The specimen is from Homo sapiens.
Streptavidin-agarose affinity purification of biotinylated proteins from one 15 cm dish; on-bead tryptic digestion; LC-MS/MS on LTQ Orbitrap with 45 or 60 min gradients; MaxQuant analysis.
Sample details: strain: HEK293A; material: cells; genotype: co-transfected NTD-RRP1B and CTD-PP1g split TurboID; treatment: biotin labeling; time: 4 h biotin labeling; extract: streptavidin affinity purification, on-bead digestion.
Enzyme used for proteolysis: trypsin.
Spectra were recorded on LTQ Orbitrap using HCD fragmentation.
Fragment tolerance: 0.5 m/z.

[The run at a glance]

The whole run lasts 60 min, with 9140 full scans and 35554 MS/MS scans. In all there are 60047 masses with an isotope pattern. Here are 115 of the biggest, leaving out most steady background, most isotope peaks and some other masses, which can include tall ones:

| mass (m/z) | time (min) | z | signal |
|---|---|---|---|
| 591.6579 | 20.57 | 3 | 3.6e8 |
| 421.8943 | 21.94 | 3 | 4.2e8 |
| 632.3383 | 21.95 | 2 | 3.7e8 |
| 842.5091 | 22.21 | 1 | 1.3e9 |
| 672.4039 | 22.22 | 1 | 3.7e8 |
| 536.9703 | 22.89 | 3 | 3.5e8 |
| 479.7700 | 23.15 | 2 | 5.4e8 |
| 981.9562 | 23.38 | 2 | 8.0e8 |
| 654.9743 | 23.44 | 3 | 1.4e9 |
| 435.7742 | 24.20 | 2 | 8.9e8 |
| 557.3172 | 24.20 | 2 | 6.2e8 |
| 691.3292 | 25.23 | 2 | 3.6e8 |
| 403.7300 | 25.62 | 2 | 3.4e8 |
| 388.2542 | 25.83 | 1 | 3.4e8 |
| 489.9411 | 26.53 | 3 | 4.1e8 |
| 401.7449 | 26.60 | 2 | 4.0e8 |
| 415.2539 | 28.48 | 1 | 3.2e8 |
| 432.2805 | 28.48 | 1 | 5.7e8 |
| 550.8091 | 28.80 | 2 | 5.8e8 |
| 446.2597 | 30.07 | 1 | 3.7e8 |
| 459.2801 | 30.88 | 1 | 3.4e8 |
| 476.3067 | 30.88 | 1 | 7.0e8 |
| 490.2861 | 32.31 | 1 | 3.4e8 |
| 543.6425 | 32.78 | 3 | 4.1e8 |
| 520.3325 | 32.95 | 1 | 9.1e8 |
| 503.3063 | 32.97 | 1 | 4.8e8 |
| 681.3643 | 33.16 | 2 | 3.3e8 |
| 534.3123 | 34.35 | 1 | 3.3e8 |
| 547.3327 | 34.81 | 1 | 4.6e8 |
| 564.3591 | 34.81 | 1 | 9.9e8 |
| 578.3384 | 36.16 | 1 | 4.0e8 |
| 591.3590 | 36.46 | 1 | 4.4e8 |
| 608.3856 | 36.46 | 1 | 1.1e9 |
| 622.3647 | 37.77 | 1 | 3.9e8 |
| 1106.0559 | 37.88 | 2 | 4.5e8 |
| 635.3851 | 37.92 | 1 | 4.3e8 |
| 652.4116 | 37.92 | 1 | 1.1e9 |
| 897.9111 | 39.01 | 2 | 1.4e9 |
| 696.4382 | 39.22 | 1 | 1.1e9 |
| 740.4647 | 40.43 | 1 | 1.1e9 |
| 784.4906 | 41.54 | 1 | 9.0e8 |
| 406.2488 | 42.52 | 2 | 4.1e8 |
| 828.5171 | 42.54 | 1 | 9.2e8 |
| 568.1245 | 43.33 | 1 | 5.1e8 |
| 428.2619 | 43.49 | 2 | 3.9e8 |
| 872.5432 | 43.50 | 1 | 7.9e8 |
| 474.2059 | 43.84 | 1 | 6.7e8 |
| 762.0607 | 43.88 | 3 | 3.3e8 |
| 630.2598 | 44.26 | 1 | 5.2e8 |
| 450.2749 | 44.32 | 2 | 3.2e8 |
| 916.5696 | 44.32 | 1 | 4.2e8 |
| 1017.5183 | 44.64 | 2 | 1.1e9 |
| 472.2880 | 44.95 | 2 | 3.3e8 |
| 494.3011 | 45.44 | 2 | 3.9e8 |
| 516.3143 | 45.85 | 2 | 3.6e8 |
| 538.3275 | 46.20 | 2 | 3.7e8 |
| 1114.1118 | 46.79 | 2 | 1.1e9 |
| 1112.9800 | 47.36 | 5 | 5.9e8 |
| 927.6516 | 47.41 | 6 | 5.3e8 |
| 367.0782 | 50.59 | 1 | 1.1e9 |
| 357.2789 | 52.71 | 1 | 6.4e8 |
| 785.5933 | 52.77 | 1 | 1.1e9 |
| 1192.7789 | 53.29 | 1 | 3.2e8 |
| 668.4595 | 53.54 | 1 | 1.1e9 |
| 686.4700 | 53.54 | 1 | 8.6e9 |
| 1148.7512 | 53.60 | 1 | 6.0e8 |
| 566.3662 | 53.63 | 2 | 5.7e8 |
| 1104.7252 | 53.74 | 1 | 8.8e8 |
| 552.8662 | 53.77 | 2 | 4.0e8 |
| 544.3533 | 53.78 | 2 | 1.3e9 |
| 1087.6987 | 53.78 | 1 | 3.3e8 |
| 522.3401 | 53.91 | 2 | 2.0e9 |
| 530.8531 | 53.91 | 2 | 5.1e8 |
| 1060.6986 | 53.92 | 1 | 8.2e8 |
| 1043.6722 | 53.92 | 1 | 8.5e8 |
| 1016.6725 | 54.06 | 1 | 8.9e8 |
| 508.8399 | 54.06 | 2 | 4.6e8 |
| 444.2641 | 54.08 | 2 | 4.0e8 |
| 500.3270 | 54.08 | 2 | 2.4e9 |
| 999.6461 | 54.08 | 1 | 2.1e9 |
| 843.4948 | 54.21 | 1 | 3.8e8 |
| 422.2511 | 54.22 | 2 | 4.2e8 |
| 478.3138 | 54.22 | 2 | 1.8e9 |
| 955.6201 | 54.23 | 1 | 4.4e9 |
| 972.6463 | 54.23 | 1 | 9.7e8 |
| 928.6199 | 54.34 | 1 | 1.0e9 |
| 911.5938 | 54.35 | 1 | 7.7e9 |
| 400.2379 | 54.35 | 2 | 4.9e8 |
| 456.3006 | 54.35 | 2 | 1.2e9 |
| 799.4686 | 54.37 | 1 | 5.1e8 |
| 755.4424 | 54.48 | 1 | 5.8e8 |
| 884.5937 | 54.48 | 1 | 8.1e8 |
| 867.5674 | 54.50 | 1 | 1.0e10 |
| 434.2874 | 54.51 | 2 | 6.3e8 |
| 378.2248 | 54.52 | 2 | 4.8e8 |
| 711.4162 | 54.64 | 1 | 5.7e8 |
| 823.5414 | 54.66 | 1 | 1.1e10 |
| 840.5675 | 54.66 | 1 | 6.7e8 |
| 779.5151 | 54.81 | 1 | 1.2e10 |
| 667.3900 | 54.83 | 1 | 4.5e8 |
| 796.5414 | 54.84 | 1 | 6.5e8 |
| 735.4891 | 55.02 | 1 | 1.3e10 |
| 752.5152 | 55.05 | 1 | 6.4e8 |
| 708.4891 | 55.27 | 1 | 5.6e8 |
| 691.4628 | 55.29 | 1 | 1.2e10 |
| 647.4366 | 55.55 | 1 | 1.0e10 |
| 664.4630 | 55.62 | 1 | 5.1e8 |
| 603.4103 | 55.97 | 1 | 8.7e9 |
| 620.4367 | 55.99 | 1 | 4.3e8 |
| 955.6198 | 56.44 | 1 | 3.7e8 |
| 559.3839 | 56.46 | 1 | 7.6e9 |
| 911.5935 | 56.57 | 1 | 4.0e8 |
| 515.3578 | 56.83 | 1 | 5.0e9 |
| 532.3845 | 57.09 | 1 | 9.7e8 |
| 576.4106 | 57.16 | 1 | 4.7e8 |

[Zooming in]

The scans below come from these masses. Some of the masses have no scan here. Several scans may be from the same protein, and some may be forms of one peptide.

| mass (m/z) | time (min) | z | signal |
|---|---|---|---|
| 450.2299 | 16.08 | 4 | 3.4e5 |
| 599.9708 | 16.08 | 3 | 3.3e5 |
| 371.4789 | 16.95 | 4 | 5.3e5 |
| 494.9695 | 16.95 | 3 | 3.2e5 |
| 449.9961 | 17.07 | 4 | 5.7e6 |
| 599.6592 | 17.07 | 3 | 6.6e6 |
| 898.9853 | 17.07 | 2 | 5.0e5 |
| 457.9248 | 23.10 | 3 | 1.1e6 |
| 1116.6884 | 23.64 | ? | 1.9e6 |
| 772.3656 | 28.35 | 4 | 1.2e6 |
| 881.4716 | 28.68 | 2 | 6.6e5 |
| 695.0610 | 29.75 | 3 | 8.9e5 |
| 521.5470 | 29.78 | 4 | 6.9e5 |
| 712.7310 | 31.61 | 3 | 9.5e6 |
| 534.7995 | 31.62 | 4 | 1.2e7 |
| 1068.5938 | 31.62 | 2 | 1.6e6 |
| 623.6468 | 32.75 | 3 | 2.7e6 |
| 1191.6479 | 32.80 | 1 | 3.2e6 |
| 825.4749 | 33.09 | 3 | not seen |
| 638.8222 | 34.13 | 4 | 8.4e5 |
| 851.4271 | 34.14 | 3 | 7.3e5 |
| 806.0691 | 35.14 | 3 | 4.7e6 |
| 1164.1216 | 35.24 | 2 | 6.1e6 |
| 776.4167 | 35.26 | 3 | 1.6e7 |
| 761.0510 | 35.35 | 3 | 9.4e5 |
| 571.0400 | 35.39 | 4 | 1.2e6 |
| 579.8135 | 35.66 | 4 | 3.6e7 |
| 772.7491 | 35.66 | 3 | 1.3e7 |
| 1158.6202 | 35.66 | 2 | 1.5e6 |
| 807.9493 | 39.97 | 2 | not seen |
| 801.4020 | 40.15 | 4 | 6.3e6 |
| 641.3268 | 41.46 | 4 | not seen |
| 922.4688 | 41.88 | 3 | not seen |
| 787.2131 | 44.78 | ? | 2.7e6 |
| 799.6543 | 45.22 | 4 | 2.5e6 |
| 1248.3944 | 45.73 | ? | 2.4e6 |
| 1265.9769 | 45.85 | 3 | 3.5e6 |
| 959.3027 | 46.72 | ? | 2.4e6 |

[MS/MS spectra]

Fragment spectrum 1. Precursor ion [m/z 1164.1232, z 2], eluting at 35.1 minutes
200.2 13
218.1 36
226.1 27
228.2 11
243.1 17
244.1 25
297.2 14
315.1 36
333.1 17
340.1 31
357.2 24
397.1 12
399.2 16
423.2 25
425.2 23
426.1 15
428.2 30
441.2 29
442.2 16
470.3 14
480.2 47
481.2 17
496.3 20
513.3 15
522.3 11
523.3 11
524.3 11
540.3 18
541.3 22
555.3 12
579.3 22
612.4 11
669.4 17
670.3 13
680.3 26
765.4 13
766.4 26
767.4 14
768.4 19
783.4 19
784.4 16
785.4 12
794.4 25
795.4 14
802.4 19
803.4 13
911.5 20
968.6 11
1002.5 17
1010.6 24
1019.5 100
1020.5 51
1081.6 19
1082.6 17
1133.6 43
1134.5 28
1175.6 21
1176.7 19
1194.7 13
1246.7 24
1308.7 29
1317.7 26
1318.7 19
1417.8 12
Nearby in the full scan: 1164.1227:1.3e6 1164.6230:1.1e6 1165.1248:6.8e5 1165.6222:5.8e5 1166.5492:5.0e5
Call: LIGDAAKNQVALNPQNTVFDAK
P(correct): 99%
From: Heat shock 70 kDa protein 1A (HSPA1A, P0DMV8)
Assignments: y2 at 218.1; y3 at 333.1; y4 at 480.2; y5 at 579.3; y6 at 680.3; y7 at 794.4; y9 at 1019.5; y10 at 1133.6; y11 at 1246.7; y12 at 1317.7; b4 at 399.2; b5 at 470.3; b6 at 541.3; b7 at 669.4; b8 at 783.4; b9 at 911.5; b10 at 1010.6; b11 at 1081.6; b12 at 1194.7; b13 at 1308.7; y2-H2O at 200.2; y9-NH3 at 1002.5; b6-H2O at 523.3; b8-H2O at 765.4; b8-NH3 at 766.4; a6 at 513.3; y4 isotope at 481.2; b8-NH3 isotope at 767.4; y7 isotope at 795.4; y9 isotope at 1020.5; y10 isotope at 1134.5; y12 isotope at 1318.7

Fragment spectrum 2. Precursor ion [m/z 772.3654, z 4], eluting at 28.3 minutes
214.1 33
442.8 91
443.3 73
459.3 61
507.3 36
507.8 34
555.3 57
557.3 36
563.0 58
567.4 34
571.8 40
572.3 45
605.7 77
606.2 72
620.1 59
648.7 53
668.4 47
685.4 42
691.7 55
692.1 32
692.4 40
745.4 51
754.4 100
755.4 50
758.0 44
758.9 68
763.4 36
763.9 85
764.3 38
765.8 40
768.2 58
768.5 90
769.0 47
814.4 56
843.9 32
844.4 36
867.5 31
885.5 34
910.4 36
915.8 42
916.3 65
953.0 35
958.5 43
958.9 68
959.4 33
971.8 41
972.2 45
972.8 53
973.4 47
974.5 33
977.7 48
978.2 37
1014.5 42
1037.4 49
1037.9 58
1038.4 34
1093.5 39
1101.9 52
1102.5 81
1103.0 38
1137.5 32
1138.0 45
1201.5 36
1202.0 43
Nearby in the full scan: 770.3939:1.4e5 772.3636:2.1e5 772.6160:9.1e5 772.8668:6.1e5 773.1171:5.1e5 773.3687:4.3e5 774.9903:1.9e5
Call: GRQSQQEAEEEEREEEEEAQIIQRR
P(correct): 99%
From: Something about silencing protein 10 (UTP3, Q9NQZ2)
Assignments: y3 at 459.3; y4 at 572.3; y12^2 at 765.8; b2 at 214.1; b5 at 557.3; b7 at 814.4; b8 at 885.5; b9 at 1014.5; b16^2 at 973.4; b19^2 at 1138.0; y5 or b6 at 685.4; b17^2 or y16^2 at 1037.4; b18^2 or y17^2 at 1101.9; b20^2 or y19^2 at 1201.5; p-H2O^4 at 768.2

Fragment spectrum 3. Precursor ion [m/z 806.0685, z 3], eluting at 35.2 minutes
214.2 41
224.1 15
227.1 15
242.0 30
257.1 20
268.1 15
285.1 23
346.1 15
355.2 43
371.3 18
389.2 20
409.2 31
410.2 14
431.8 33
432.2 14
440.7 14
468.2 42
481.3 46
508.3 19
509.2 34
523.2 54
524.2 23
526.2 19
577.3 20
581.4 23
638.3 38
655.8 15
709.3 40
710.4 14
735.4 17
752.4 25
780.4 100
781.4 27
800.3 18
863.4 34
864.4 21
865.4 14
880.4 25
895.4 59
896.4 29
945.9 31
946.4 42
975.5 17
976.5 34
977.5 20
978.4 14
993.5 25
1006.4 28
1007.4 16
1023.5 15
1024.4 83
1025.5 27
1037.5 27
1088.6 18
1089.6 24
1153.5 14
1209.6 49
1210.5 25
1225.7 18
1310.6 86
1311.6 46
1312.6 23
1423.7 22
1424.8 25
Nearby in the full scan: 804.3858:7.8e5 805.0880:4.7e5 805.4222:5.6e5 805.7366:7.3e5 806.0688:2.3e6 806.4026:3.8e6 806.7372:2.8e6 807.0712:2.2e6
Call: QLFHPEQLITGKEDAAN(+0.98)NYAR
P(correct): 65%
Other contenders: QLFHPEQLITGKEDAANN(+0.98)YAR 25%
From: Tubulin alpha-1B chain (TUBA1B, P68363) (or a close relative)
Assignments under the best match: y3 at 409.2; y4 at 523.2; y5 at 638.3; y6 at 709.3; y6^2 at 355.2; y7 at 780.4; y8 at 895.4; y9 at 1024.4; y11 at 1209.6; y12 at 1310.6; y12^2 at 655.8; y13 at 1423.7; y17^2 at 946.4; b2 at 242.0; b3 at 389.2; b4 at 526.2; b6 at 752.4; b7 at 880.4; b7^2 at 440.7; b8 at 993.5; y9-H2O at 1006.4; b2-H2O at 224.1; b3-H2O at 371.3; b4-H2O at 508.3; b4-NH3 at 509.2; b6-NH3 at 735.4; b7-NH3 at 863.4; b8-H2O at 975.5; b8-NH3 at 976.5; b9-NH3 at 1089.6; a2 at 214.2; p-H2O^3 at 800.3; y4 isotope at 524.2; y6 isotope at 710.4; y7 isotope at 781.4; b7-NH3 isotope at 864.4; y8 isotope at 896.4; b8-NH3 isotope at 977.5; y9 isotope at 1025.5; y11 isotope at 1210.5; y12 isotope at 1311.6

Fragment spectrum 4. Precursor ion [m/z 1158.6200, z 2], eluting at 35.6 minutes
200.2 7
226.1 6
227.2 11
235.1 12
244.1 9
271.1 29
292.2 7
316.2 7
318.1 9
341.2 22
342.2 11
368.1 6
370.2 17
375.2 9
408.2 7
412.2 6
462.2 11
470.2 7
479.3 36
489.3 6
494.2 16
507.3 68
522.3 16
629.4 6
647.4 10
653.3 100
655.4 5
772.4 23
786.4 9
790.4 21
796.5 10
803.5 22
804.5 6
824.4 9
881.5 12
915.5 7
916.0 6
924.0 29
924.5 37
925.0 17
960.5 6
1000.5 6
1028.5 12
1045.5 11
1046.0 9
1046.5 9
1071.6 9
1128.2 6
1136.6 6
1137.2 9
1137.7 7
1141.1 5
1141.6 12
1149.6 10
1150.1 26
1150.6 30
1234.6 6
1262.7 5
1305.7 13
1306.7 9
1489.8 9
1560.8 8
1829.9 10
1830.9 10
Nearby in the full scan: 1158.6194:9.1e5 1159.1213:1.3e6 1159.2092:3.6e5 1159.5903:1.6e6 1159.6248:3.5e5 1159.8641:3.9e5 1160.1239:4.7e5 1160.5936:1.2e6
Call: IINEPTAAAIAYGLDRTGKGER
P(correct): 90%
From: Heat shock 70 kDa protein 1A (HSPA1A, P0DMV8)
Assignments: y4 at 489.3; y6 at 647.4; y7 at 803.5; y18^2 at 924.0; y20^2 at 1045.5; b2 at 227.2; b3 at 341.2; b4 at 470.2; b9 at 881.5; y6-H2O at 629.4; y7-NH3 at 786.4; y11-NH3 at 1234.6; y12-NH3 at 1305.7; y12-H2O^2 at 653.3; y14-NH3 at 1489.8; y15-NH3 at 1560.8; y18-NH3 at 1829.9; y10-NH3 or b21^2 at 1071.6; p-H2O^2 at 1149.6; p-NH3^2 at 1150.6; y7 isotope at 804.5; y12-NH3 isotope at 1306.7; y18-NH3 isotope at 1830.9

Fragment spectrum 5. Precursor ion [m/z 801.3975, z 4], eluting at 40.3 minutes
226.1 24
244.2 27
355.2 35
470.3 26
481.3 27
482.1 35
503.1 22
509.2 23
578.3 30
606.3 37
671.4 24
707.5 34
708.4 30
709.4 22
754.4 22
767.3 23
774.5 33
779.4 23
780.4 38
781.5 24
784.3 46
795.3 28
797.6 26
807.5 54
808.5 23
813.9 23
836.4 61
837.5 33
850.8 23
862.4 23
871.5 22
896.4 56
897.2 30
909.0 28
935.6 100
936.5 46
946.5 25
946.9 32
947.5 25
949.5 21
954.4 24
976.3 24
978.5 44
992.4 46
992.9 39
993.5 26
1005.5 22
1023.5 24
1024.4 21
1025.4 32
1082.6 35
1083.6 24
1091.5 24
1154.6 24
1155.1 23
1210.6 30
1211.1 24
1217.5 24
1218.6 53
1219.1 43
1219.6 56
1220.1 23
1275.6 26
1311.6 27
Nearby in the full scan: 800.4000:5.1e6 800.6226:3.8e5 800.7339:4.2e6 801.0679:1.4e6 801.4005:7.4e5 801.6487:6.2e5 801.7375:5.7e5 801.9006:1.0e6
Call: ATAGDTHLGGEDFDNRLVNHFVEEFKRK
P(correct): 90%
From: Heat shock 70 kDa protein 1A (HSPA1A, P0DMV8)
Assignments: y4 at 578.3; y5 at 707.5; y6 at 836.4; y7 at 935.6; y8 at 1082.6; y9 at 1219.6; y14^3 at 606.3; y20^2 at 1218.6; y21^2 at 1275.6; y22^3 at 896.4; b3 at 244.2; b8 at 767.3; b19^2 at 992.9; b3-H2O at 226.1; y6 isotope at 837.5; y7 isotope at 936.5; y8 isotope at 1083.6

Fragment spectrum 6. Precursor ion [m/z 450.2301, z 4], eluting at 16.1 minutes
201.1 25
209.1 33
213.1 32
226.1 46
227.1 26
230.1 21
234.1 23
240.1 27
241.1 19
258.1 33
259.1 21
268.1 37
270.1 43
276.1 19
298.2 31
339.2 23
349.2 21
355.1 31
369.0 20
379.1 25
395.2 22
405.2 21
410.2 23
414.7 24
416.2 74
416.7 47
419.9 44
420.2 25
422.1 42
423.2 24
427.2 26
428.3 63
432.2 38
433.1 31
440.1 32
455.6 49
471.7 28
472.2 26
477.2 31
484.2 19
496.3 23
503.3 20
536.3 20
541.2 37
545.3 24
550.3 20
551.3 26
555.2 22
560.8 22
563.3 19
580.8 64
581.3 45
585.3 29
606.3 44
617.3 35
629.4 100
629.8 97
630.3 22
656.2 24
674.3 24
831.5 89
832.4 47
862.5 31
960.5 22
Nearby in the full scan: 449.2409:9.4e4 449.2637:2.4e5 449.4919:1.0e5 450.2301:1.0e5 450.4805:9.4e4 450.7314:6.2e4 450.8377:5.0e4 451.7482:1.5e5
Call: ASDPGLPAEEPKEKSSR
P(correct): 99%
From: Multifunctional protein CAD (CAD, P27708)
Assignments: y3 at 349.2; y4 at 477.2; y5 at 606.3; y7 at 831.5; y8 at 960.5; y9^2 at 545.3; y10^2 at 580.8; y11^2 at 629.4; b5 at 428.3; b6 at 541.2; b8^2 at 355.1; b9^2 at 419.9; b5-H2O at 410.2; b10^2 or b14^3 at 484.2; y7 isotope at 832.4

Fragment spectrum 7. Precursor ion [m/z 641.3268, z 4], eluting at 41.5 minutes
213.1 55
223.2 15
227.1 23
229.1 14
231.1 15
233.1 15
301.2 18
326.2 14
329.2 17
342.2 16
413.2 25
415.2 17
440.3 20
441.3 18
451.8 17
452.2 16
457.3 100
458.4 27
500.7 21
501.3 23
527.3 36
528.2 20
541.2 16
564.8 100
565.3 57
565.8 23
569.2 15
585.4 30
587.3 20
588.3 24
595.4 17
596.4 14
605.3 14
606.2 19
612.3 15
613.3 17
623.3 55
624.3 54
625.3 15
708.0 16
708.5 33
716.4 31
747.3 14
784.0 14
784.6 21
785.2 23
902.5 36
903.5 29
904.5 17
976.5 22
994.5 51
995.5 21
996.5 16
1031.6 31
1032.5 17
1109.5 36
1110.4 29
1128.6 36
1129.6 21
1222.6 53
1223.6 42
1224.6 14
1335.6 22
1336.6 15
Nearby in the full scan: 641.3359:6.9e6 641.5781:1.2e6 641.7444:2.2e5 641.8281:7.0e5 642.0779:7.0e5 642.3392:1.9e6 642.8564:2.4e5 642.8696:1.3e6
Call: VLIDIREYWMDPEGEMKPGRK
P(correct): 99%
From: Activated RNA polymerase II transcriptional coactivator p15 (SUB1, P53999)
Assignments: y4 at 457.3; y5 at 585.4; y6 at 716.4; y8 at 902.5; y8^2 at 451.8; y9 at 1031.6; y10 at 1128.6; y10^2 at 564.8; y11^3 at 415.2; y17^3 at 708.5; b2 at 213.1; b3 at 326.2; y3-H2O at 342.2; y4-NH3 at 440.3; y11-H2O^2 at 613.3; y4 isotope at 458.4; y9 isotope at 1032.5; y10 isotope at 1129.6

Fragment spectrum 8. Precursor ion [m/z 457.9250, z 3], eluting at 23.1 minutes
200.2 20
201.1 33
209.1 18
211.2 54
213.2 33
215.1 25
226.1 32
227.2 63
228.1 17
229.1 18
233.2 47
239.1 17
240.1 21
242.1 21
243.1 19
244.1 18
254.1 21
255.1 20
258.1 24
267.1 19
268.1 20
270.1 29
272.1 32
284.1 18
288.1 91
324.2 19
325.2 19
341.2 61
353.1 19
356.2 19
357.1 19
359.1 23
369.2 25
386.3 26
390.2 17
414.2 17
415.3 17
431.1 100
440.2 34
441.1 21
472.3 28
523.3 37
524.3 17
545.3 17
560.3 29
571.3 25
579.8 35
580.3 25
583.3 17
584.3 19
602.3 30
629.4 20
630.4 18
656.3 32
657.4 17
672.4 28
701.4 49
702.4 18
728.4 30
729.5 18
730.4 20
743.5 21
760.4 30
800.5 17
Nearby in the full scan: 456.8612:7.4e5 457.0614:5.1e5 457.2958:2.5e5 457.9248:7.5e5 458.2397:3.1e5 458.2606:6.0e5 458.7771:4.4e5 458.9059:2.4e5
Call: no confident match

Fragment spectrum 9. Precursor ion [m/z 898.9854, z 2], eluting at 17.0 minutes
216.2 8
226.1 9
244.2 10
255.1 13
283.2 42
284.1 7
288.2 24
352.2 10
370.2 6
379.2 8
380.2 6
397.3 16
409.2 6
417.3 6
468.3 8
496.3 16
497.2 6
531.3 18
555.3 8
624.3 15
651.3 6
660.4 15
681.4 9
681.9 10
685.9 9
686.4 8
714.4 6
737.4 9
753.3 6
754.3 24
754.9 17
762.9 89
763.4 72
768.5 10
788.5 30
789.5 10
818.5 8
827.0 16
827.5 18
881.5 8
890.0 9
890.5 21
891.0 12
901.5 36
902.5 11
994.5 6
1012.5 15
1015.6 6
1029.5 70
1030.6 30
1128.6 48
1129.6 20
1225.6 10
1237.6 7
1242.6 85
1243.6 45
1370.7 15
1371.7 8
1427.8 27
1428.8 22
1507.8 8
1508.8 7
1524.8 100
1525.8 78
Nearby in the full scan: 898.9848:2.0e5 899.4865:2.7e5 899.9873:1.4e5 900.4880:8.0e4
Call: GSKPGKNVQLQENEIR
P(correct): 99%
From: Serine/threonine-protein phosphatase PP1-gamma catalytic subunit (PPP1CC, P36873)
Assignments: y2 at 288.2; y3 at 417.3; y4 at 531.3; y5 at 660.4; y6 at 788.5; y7 at 901.5; y8 at 1029.5; y9 at 1128.6; y10 at 1242.6; y11 at 1370.7; y11^2 at 685.9; y12 at 1427.8; y12^2 at 714.4; y13 at 1524.8; y13^2 at 762.9; y14^2 at 827.0; b4 at 370.2; b6 at 555.3; b8 at 768.5; y8-NH3 at 1012.5; y10-NH3 at 1225.6; y13-NH3 at 1507.8; b3-H2O at 255.1; b4-H2O at 352.2; b5-H2O at 409.2; b7-H2O at 651.3; p-H2O^2 at 890.0; p-NH3^2 at 891.0; y6 isotope at 789.5; y7 isotope at 902.5; y8 isotope at 1030.6; y9 isotope at 1129.6; y10 isotope at 1243.6; y11 isotope at 1371.7; y12 isotope at 1428.8; y13-NH3 isotope at 1508.8; y13 isotope at 1525.8

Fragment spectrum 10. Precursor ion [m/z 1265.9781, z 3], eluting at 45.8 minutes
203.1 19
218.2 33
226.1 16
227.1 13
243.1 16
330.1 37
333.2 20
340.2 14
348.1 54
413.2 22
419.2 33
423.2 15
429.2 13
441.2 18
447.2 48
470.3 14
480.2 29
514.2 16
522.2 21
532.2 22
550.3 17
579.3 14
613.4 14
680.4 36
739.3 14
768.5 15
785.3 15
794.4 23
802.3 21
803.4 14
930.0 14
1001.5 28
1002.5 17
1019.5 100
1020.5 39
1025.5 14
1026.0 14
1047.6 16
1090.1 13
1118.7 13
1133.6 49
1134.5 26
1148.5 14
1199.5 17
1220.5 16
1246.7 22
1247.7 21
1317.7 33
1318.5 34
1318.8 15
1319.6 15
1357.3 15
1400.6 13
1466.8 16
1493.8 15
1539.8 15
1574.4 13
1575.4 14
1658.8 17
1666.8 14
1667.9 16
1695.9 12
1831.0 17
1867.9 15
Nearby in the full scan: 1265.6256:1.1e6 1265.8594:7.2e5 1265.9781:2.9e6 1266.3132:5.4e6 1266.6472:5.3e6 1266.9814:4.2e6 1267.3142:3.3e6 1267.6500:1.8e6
Against scan 1, the neutral mass is about 1468.68 Da heavier. Recurring here: scan 1's y4, y5, y6, y7, y9, y10, y11 and y12. Moved by the same mass: that scan's b4 to 1867.9 (b17 here).
Call: TTPSYVAFTDTERLIGDAAKNQVALNPQNTVFDAK
P(correct): 99%
From: Heat shock 70 kDa protein 1A (HSPA1A, P0DMV8)
Assignments: y2 at 218.2; y3 at 333.2; y4 at 480.2; y5 at 579.3; y6 at 680.4; y7 at 794.4; y9 at 1019.5; y10 at 1133.6; y11 at 1246.7; y12 at 1317.7; y17^2 at 930.0; y25^2 at 1357.3; y29^2 at 1574.4; b2 at 203.1; b5 at 550.3; b15 at 1695.9; b17 at 1867.9; b5-H2O at 532.2; a5 at 522.2; a15 at 1667.9; y9-H2O or b28^3 at 1001.5; y15 or b31^2 at 1658.8; y9 isotope at 1020.5; y10 isotope at 1134.5; y11 isotope at 1247.7

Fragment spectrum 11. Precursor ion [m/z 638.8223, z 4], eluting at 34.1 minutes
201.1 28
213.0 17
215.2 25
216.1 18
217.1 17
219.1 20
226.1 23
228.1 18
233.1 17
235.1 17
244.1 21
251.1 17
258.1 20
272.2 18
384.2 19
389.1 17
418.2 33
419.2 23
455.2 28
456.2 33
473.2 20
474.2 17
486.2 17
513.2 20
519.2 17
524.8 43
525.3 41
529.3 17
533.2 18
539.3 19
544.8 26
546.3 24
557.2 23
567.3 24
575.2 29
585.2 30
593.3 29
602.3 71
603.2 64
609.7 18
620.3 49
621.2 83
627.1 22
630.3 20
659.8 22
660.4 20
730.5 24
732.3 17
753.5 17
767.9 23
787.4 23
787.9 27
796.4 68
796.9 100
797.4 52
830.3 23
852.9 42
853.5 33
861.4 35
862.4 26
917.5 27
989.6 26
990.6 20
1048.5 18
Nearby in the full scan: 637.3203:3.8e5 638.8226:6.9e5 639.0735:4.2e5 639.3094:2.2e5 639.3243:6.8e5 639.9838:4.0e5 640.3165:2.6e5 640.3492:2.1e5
Call: QSGEAFVELGSEDDVKMALKKDR
P(correct): 99%
From: Heterogeneous nuclear ribonucleoprotein F (HNRNPF, P52597)
Assignments: y3 at 418.2; y4 at 546.3; y6 at 730.5; y7 at 861.4; y8 at 989.6; y11^2 at 659.8; y13^2 at 767.9; y14^2 at 796.9; y15^2 at 852.9; y16^2 at 917.5; b5 at 473.2; b6 at 620.3; y2-H2O at 272.2; y4-NH3 at 529.3; b4-H2O at 384.2; b5-H2O at 455.2; b5-NH3 at 456.2; b8-H2O at 830.3; b6-H2O or y10^2 at 602.3; y8 isotope at 990.6

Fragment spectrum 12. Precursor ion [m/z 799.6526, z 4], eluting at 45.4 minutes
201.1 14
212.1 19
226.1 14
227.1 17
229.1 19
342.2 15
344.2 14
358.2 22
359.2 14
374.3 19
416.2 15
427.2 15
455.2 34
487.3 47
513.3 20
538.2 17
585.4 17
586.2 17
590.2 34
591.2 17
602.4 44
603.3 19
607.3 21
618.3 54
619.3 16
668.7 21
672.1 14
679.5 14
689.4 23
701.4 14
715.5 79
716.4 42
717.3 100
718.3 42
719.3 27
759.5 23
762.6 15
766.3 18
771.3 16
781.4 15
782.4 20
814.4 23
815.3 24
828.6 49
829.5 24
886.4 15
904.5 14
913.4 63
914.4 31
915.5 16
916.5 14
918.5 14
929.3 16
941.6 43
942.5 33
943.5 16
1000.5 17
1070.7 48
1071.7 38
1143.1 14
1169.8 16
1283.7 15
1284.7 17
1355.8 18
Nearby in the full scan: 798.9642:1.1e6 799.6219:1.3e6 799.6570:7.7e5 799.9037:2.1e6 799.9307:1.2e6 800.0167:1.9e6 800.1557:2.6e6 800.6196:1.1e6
Call: unassigned

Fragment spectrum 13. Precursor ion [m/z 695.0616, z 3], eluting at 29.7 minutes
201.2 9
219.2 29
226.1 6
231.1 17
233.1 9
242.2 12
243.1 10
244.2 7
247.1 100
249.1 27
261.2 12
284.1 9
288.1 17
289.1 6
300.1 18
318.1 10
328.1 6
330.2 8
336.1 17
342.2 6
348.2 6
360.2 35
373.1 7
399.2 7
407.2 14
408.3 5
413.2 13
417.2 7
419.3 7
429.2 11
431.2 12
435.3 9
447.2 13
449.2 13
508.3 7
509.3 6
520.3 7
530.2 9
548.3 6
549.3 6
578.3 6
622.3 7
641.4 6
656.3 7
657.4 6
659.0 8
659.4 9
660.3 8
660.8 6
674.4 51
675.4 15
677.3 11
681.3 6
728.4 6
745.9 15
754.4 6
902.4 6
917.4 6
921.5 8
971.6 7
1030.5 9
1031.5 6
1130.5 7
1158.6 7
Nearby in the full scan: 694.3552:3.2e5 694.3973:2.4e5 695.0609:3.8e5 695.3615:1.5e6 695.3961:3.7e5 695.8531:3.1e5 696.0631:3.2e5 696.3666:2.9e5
Call: LKNQVTQLKEQVPGFTPR
P(correct): 90%
From: C-1-tetrahydrofolate synthase, cytoplasmic (MTHFD1, P11586)
Assignments: y3 at 373.1; y4 at 520.3; y6 at 674.4; y9 at 1030.5; y10 at 1158.6; y16^2 at 921.5; b2 at 242.2; b7^2 at 407.2; y6 isotope at 675.4; y9 isotope at 1031.5

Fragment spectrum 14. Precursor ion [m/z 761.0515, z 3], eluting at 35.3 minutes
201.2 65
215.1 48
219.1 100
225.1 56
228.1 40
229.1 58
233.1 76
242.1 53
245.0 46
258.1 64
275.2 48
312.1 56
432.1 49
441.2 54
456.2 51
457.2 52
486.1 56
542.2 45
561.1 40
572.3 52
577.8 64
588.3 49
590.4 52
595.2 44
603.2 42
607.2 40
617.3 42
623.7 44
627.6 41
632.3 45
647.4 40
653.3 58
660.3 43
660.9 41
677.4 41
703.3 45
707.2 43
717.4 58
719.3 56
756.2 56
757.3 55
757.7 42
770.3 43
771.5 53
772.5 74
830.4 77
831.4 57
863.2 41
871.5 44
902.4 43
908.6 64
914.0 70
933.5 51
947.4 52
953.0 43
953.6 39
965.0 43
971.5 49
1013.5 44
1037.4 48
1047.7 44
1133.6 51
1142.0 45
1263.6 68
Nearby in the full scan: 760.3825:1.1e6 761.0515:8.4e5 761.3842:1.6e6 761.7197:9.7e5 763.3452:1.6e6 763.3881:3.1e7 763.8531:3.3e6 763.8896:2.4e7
Relative to scan 11, this peptide measures about 271.13 Da lighter. Shifted by that mass, divided by the ion's charge: scan 11's y4 to 275.2 (y2 here), y7 to 590.4 (y5 here), y13^2 to 632.3 (y11^2 here), y14^2 to 660.9 (y12^2 here), y15^2 to 717.4 (y13^2 here).
Call: QSGEAFVELGSEDDVKMALKK
P(correct): 90%
From: Heterogeneous nuclear ribonucleoprotein F (HNRNPF, P52597)
Assignments: y2 at 275.2; y5 at 590.4; y9 at 1047.7; y11 at 1263.6; y11^2 at 632.3; y12^2 at 660.9; y13^2 at 717.4; y17^3 at 627.6; b7 at 719.3; b18^2 at 947.4; a3 at 245.0

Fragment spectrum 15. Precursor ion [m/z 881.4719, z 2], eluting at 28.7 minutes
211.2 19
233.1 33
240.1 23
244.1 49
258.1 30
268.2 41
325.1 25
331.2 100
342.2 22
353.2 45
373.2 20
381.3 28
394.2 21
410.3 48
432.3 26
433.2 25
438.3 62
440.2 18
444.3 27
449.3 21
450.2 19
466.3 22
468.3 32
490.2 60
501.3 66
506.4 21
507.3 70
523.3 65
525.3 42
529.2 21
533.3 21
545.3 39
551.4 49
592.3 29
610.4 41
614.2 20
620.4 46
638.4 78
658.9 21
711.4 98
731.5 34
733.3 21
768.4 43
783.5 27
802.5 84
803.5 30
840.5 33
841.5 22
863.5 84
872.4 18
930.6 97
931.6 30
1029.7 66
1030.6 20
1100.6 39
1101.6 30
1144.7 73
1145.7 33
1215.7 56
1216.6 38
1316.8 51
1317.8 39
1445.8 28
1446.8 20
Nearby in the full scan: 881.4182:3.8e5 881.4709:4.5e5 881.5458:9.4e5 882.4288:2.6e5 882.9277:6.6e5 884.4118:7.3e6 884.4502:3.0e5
Call: TSQETADVKASVLLGSR
P(correct): 99%
From: Nuclear pore complex protein Nup93 (NUP93, Q8N1F7)
Assignments: y4 at 432.3; y5 at 545.3; y7 at 731.5; y8 at 802.5; y9 at 930.6; y10 at 1029.7; y11 at 1144.7; y12 at 1215.7; y13 at 1316.8; y13^2 at 658.9; y14 at 1445.8; b7 at 733.3; y10-H2O^2 at 506.4; b5-H2O at 529.2; b11-H2O at 1100.6; p-H2O^2 at 872.4; y8 isotope at 803.5; y9 isotope at 931.6; y10 isotope at 1030.6; b11-H2O isotope at 1101.6; y11 isotope at 1145.7; y12 isotope at 1216.6; y13 isotope at 1317.8; y14 isotope at 1446.8

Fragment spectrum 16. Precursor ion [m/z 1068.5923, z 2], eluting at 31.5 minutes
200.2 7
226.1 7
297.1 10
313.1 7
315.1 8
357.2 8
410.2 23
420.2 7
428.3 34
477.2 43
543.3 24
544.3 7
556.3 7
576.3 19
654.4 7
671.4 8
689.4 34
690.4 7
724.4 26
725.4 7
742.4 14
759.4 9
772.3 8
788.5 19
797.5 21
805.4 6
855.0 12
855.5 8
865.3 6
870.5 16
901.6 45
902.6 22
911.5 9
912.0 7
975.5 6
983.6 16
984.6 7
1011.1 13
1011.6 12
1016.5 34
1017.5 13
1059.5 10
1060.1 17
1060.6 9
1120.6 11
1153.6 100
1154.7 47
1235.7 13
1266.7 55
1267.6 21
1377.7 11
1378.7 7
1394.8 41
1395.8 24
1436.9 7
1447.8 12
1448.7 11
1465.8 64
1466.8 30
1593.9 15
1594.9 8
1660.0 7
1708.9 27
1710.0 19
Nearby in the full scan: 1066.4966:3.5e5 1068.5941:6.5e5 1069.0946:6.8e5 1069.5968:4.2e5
Call: DAKLDKAQIHDLVLVGGSTR
P(correct): 99%
From: Heat shock 70 kDa protein 1A (HSPA1A, P0DMV8)
Assignments: y4 at 420.2; y5 at 477.2; y6 at 576.3; y7 at 689.4; y8 at 788.5; y9 at 901.6; y10 at 1016.5; y11 at 1153.6; y12 at 1266.7; y13 at 1394.8; y14 at 1465.8; y15 at 1593.9; y15^2 at 797.5; y16 at 1708.9; y16^2 at 855.0; y17^2 at 911.5; y18^2 at 975.5; y19^2 at 1011.1; b3 at 315.1; b4 at 428.3; b5 at 543.3; b7 at 742.4; b8 at 870.5; b9 at 983.6; b10 at 1120.6; b11 at 1235.7; b13 at 1447.8; b15 at 1660.0; y13-NH3 at 1377.7; b3-H2O at 297.1; b4-H2O at 410.2; b6-NH3 at 654.4; b7-H2O at 724.4; p-H2O^2 at 1059.5; b5 isotope at 544.3; y7 isotope at 690.4; y9 isotope at 902.6; b9 isotope at 984.6; y10 isotope at 1017.5; y11 isotope at 1154.7; y12 isotope at 1267.6; y13-NH3 isotope at 1378.7; y13 isotope at 1395.8; b13 isotope at 1448.7; y14 isotope at 1466.8; y15 isotope at 1594.9; y16 isotope at 1710.0

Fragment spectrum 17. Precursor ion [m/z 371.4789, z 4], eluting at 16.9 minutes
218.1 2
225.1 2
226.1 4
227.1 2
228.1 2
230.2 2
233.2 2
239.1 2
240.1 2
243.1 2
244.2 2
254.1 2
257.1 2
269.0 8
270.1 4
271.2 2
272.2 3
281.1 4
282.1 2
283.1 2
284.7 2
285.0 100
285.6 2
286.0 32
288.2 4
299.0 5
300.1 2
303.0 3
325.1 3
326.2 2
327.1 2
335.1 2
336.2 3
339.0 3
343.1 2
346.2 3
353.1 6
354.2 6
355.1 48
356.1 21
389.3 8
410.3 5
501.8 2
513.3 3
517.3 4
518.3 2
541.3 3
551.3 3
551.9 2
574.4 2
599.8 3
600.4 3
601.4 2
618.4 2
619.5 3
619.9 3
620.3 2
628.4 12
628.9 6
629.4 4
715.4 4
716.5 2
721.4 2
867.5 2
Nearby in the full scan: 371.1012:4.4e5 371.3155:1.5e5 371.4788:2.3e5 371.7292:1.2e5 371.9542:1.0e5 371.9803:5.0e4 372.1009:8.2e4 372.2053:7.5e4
Call: VKGPVRMPTKTLR
P(correct): 99%
From: Small ribosomal subunit protein uS10 (RPS20, P60866)
Assignments: y2 at 288.2; y3 at 389.3; y4 at 517.3; y5 at 618.4; y6 at 715.4; y9^2 at 551.3; y10^2 at 599.8; y11^2 at 628.4; b3 at 285.0; y4 isotope at 518.3; y6 isotope at 716.5

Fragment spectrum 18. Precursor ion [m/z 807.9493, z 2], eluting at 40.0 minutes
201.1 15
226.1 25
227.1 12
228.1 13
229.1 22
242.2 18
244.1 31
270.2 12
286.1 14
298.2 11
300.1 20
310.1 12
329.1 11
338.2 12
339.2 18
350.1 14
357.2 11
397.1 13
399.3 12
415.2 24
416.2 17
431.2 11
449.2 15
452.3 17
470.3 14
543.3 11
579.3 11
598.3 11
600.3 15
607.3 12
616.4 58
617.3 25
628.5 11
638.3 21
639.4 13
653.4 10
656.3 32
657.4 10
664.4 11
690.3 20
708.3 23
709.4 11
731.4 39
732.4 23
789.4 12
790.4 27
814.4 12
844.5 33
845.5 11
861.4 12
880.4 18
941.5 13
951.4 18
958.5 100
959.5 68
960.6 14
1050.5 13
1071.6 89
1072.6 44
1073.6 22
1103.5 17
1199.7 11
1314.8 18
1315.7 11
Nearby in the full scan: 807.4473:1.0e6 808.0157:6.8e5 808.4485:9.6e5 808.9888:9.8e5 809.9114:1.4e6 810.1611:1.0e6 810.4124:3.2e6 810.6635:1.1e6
Call: ADLDKLNIDSIIQR at M+1
P(correct): 99%
From: Serine/threonine-protein phosphatase PP1-gamma catalytic subunit (PPP1CC, P36873)
Assignments: y5 at 616.4; y6 at 731.4; y7 at 844.5; y8 at 958.5; y9 at 1071.6; y10 at 1199.7; y11 at 1314.8; b3 at 300.1; b4 at 415.2; b5 at 543.3; b6 at 656.3; y2-NH3 at 286.1; y3-NH3 at 399.3; y8-NH3 at 941.5; b4-H2O at 397.1; b6-H2O at 638.3; y5 isotope at 617.3; b6 isotope at 657.4; y6 isotope at 732.4; y7 isotope at 845.5; y8 isotope at 959.5; y9 isotope at 1072.6; y11 isotope at 1315.7

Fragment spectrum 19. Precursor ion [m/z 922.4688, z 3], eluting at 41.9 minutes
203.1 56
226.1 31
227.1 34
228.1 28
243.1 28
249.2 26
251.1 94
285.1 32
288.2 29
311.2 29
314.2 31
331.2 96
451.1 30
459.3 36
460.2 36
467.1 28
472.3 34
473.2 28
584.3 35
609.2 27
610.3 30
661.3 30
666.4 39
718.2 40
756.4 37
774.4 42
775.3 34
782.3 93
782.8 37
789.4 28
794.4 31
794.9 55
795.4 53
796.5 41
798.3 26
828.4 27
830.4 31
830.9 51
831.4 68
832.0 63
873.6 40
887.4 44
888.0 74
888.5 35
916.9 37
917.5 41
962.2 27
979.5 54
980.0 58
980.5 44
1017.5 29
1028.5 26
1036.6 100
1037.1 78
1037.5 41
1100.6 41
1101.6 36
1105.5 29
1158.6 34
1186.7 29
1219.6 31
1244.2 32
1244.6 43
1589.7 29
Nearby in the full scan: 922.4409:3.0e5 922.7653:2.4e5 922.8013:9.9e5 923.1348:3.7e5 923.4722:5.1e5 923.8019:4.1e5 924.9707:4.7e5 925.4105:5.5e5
Call: FMDGDKNIAIISEAASSGISLQADRR
P(correct): 90%
From: Protein strawberry notch homolog 1 (SBNO1, A3KN83)
Assignments: y2 at 331.2; y13^2 at 666.4; y15^2 at 774.4; y16^2 at 831.4; y17^2 at 887.4; y19^2 at 980.0; y20^2 at 1036.6; y21^2 at 1100.6; y23^2 at 1186.7; y24^2 at 1244.6; y25^3 at 873.6; b4 at 451.1; b10 at 1105.5; b13^2 at 718.2; y7-NH3 at 828.4; a2 at 251.1

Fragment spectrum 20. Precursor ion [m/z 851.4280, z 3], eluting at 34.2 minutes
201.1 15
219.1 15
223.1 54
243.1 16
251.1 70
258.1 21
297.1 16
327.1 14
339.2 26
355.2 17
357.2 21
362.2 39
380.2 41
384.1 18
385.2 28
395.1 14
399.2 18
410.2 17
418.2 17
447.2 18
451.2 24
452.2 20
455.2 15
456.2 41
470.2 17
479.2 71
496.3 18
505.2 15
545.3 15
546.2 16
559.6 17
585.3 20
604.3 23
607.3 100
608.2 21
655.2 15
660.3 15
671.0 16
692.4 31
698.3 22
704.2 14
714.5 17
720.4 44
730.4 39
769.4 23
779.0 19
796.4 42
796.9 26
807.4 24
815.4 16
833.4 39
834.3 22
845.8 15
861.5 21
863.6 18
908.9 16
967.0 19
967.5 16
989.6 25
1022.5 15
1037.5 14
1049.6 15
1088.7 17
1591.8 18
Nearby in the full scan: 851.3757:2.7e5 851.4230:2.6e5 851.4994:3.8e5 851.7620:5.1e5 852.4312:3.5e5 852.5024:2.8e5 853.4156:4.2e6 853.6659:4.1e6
Same neutral mass as scan 11, in a different charge state and at about the same time. Shared peaks include scan 11's y3, y4, y6, y7, y8 and y11^2.
Call: QSGEAFVELGSEDDVKMALKKDR
P(correct): 90%
From: Heterogeneous nuclear ribonucleoprotein F (HNRNPF, P52597)
Assignments: y3 at 418.2; y4 at 546.2; y6 at 730.4; y7 at 861.5; y8 at 989.6; y9 at 1088.7; y11^2 at 660.3; y14 at 1591.8; y14^2 at 796.4; y17^2 at 967.0; b4-H2O at 384.1; b4-NH3 at 385.2; b5-H2O at 455.2; b5-NH3 at 456.2; p-H2O^3 at 845.8

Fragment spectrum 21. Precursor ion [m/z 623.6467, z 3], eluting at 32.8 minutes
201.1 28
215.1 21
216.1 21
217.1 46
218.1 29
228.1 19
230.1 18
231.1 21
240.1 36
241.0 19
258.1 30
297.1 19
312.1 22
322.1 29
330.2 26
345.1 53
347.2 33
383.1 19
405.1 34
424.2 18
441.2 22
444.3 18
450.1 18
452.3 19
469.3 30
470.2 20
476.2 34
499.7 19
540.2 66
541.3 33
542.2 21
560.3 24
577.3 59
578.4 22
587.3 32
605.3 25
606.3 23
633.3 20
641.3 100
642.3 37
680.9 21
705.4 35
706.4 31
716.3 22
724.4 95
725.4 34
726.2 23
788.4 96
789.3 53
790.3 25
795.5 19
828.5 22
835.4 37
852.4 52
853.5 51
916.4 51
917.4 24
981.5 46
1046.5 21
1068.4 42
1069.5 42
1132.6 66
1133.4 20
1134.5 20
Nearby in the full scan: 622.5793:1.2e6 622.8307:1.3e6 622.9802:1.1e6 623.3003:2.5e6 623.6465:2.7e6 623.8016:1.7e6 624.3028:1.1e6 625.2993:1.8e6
Call: ESLKEEEHPKEEEKK
P(correct): 98%
From: Sperm-associated antigen 17 (SPAG17, Q6Q759)
Assignments: y7^2 at 444.3; y9^2 at 577.3; b2 at 217.1; b3 at 330.2; b5 at 587.3; b6 at 716.3; b9^2 at 540.2; b3-H2O at 312.1; b4-NH3 at 441.2

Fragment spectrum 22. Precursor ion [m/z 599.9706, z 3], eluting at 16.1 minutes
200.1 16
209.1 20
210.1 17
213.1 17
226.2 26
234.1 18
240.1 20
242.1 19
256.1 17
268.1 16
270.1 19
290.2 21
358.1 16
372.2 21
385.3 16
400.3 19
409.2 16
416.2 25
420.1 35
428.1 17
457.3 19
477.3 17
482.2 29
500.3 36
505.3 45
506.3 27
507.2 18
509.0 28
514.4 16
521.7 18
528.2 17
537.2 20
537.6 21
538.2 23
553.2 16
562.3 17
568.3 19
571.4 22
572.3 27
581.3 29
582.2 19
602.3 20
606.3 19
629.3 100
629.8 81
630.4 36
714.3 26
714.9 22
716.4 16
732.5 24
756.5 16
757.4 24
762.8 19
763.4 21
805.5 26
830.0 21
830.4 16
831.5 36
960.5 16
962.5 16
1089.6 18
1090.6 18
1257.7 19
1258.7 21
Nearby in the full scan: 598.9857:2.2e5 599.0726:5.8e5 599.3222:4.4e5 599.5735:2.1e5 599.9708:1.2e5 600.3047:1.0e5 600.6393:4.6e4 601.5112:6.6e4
The same neutral mass as scan 6, in a different charge state and at about the same time. Shared peaks include that scan's b5, y4, y5, y7, y8, y10^2 and y11^2.
Call: ASDPGLPAEEPKEKSSR
P(correct): 99%
From: Multifunctional protein CAD (CAD, P27708)
Assignments: y4 at 477.3; y5 at 606.3; y7 at 831.5; y7^2 at 416.2; y8 at 960.5; y9 at 1089.6; y10^2 at 581.3; y11 at 1257.7; y11^2 at 629.3; y13^2 at 714.3; y14^2 at 763.4; b5 at 428.1; b3-H2O at 256.1; b9^2 or y11^3 at 420.1; y6-H2O or b14-H2O^2 at 716.4

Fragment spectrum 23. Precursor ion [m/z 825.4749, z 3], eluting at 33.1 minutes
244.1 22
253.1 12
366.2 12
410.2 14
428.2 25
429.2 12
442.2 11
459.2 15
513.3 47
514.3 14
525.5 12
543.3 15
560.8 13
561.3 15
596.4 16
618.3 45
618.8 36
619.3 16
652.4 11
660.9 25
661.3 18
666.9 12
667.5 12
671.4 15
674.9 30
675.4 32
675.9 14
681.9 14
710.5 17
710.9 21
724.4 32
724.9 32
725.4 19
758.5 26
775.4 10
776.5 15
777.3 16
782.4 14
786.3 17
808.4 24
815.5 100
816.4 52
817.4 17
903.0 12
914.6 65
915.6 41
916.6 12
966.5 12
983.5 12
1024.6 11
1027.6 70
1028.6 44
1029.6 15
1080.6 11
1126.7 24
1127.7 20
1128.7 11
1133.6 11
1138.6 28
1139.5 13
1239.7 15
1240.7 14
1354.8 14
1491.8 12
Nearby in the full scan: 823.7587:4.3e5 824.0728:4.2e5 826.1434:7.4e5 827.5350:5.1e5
Compared with scan 16, the neutral mass is about 338.23 Da heavier. Recurring here: that scan's b4, b5 and b9. Shifted by that mass: that scan's y4 to 758.5 (y7 here), y5 to 815.5 (y8 here), y6 to 914.6 (y9 here), y7 to 1027.6 (y10 here), y8 to 1126.7 (y11 here).
Call: DAKLDKAQIHDLVLVGGSTRIPK
P(correct): 99%
From: Heat shock 70 kDa protein 1A (HSPA1A, P0DMV8)
Assignments: y2 at 244.1; y4 at 513.3; y7 at 758.5; y8 at 815.5; y9 at 914.6; y10 at 1027.6; y11 at 1126.7; y12 at 1239.7; y13 at 1354.8; y14 at 1491.8; y17^2 at 903.0; y20^2 at 1080.6; b4 at 428.2; b5 at 543.3; b6 at 671.4; b9 at 983.5; b10^2 at 561.3; b11^2 at 618.3; b12^2 at 674.9; b13^2 at 724.9; b4-H2O at 410.2; b9-NH3 or y18^2 at 966.5; y4 isotope at 514.3; y8 isotope at 816.4; y9 isotope at 915.6; y10 isotope at 1028.6; y11 isotope at 1127.7; y12 isotope at 1240.7

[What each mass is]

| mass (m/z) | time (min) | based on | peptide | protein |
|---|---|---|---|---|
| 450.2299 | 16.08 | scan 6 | ASDPGLPAEEPKEKSSR | CAD |
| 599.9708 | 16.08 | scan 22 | ASDPGLPAEEPKEKSSR | CAD |
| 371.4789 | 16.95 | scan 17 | VKGPVRMPTKTLR | RPS20 |
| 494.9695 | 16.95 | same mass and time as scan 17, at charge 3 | VKGPVRMPTKTLR | RPS20 |
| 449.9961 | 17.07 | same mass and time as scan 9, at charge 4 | GSKPGKNVQLQENEIR | PPP1CC |
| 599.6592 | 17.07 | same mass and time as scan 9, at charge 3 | GSKPGKNVQLQENEIR | PPP1CC |
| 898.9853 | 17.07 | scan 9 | GSKPGKNVQLQENEIR | PPP1CC |
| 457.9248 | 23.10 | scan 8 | not assigned | - |
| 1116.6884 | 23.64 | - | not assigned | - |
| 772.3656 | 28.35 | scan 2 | GRQSQQEAEEEEREEEEEAQIIQRR | UTP3 |
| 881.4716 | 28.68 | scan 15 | TSQETADVKASVLLGSR | NUP93 |
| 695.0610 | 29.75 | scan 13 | LKNQVTQLKEQVPGFTPR | MTHFD1 |
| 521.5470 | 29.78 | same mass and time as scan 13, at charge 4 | LKNQVTQLKEQVPGFTPR | MTHFD1 |
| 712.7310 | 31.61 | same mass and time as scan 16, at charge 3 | DAKLDKAQIHDLVLVGGSTR | HSPA1A |
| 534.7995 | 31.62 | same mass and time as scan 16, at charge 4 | DAKLDKAQIHDLVLVGGSTR | HSPA1A |
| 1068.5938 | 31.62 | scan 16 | DAKLDKAQIHDLVLVGGSTR | HSPA1A |
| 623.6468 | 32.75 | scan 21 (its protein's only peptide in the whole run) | ESLKEEEHPKEEEKK | SPAG17 (rests on one peptide) |
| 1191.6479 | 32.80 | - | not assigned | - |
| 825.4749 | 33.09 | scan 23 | DAKLDKAQIHDLVLVGGSTRIPK | HSPA1A |
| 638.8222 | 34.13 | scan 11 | QSGEAFVELGSEDDVKMALKKDR | HNRNPF |
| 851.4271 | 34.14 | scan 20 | QSGEAFVELGSEDDVKMALKKDR | HNRNPF |
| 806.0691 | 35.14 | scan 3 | QLFHPEQLITGKEDAAN(+0.98)NYAR (site uncertain) | TUBA1B (or a close relative) |
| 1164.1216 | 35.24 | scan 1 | LIGDAAKNQVALNPQNTVFDAK | HSPA1A |
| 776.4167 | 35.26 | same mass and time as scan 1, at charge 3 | LIGDAAKNQVALNPQNTVFDAK | HSPA1A |
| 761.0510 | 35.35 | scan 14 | QSGEAFVELGSEDDVKMALKK | HNRNPF |
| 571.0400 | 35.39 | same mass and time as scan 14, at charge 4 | QSGEAFVELGSEDDVKMALKK | HNRNPF |
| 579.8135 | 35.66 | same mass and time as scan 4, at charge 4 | IINEPTAAAIAYGLDRTGKGER | HSPA1A |
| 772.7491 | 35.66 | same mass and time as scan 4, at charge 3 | IINEPTAAAIAYGLDRTGKGER | HSPA1A |
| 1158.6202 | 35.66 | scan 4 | IINEPTAAAIAYGLDRTGKGER | HSPA1A |
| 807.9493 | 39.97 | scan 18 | ADLDKLNIDSIIQR at M+1 | PPP1CC |
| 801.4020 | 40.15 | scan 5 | ATAGDTHLGGEDFDNRLVNHFVEEFKRK | HSPA1A |
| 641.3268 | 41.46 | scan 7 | VLIDIREYWMDPEGEMKPGRK | SUB1 |
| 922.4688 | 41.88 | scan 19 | FMDGDKNIAIISEAASSGISLQADRR | SBNO1 |
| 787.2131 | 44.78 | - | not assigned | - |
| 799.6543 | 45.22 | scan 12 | not assigned | - |
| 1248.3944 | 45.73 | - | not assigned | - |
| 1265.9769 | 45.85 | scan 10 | TTPSYVAFTDTERLIGDAAKNQVALNPQNTVFDAK | HSPA1A |
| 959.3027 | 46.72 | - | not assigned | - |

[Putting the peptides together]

- Scans 1, 4, 5, 10, 16 and 23: 6 peptides of Heat shock 70 kDa protein 1A (HSPA1A, P0DMV8). These scans cover residues 37-71, 172-193, 221-248 and 323-345 of its 641 residues.
- Scans 9 and 18: 2 peptides of Serine/threonine-protein phosphatase PP1-gamma catalytic subunit (PPP1CC, P36873). These scans cover residues 2-15 and 21-36 of its 323 residues.
- Scans 11, 14 and 20: 2 peptides of Heterogeneous nuclear ribonucleoprotein F (HNRNPF, P52597). These scans cover residues 53-75 of its 415 residues.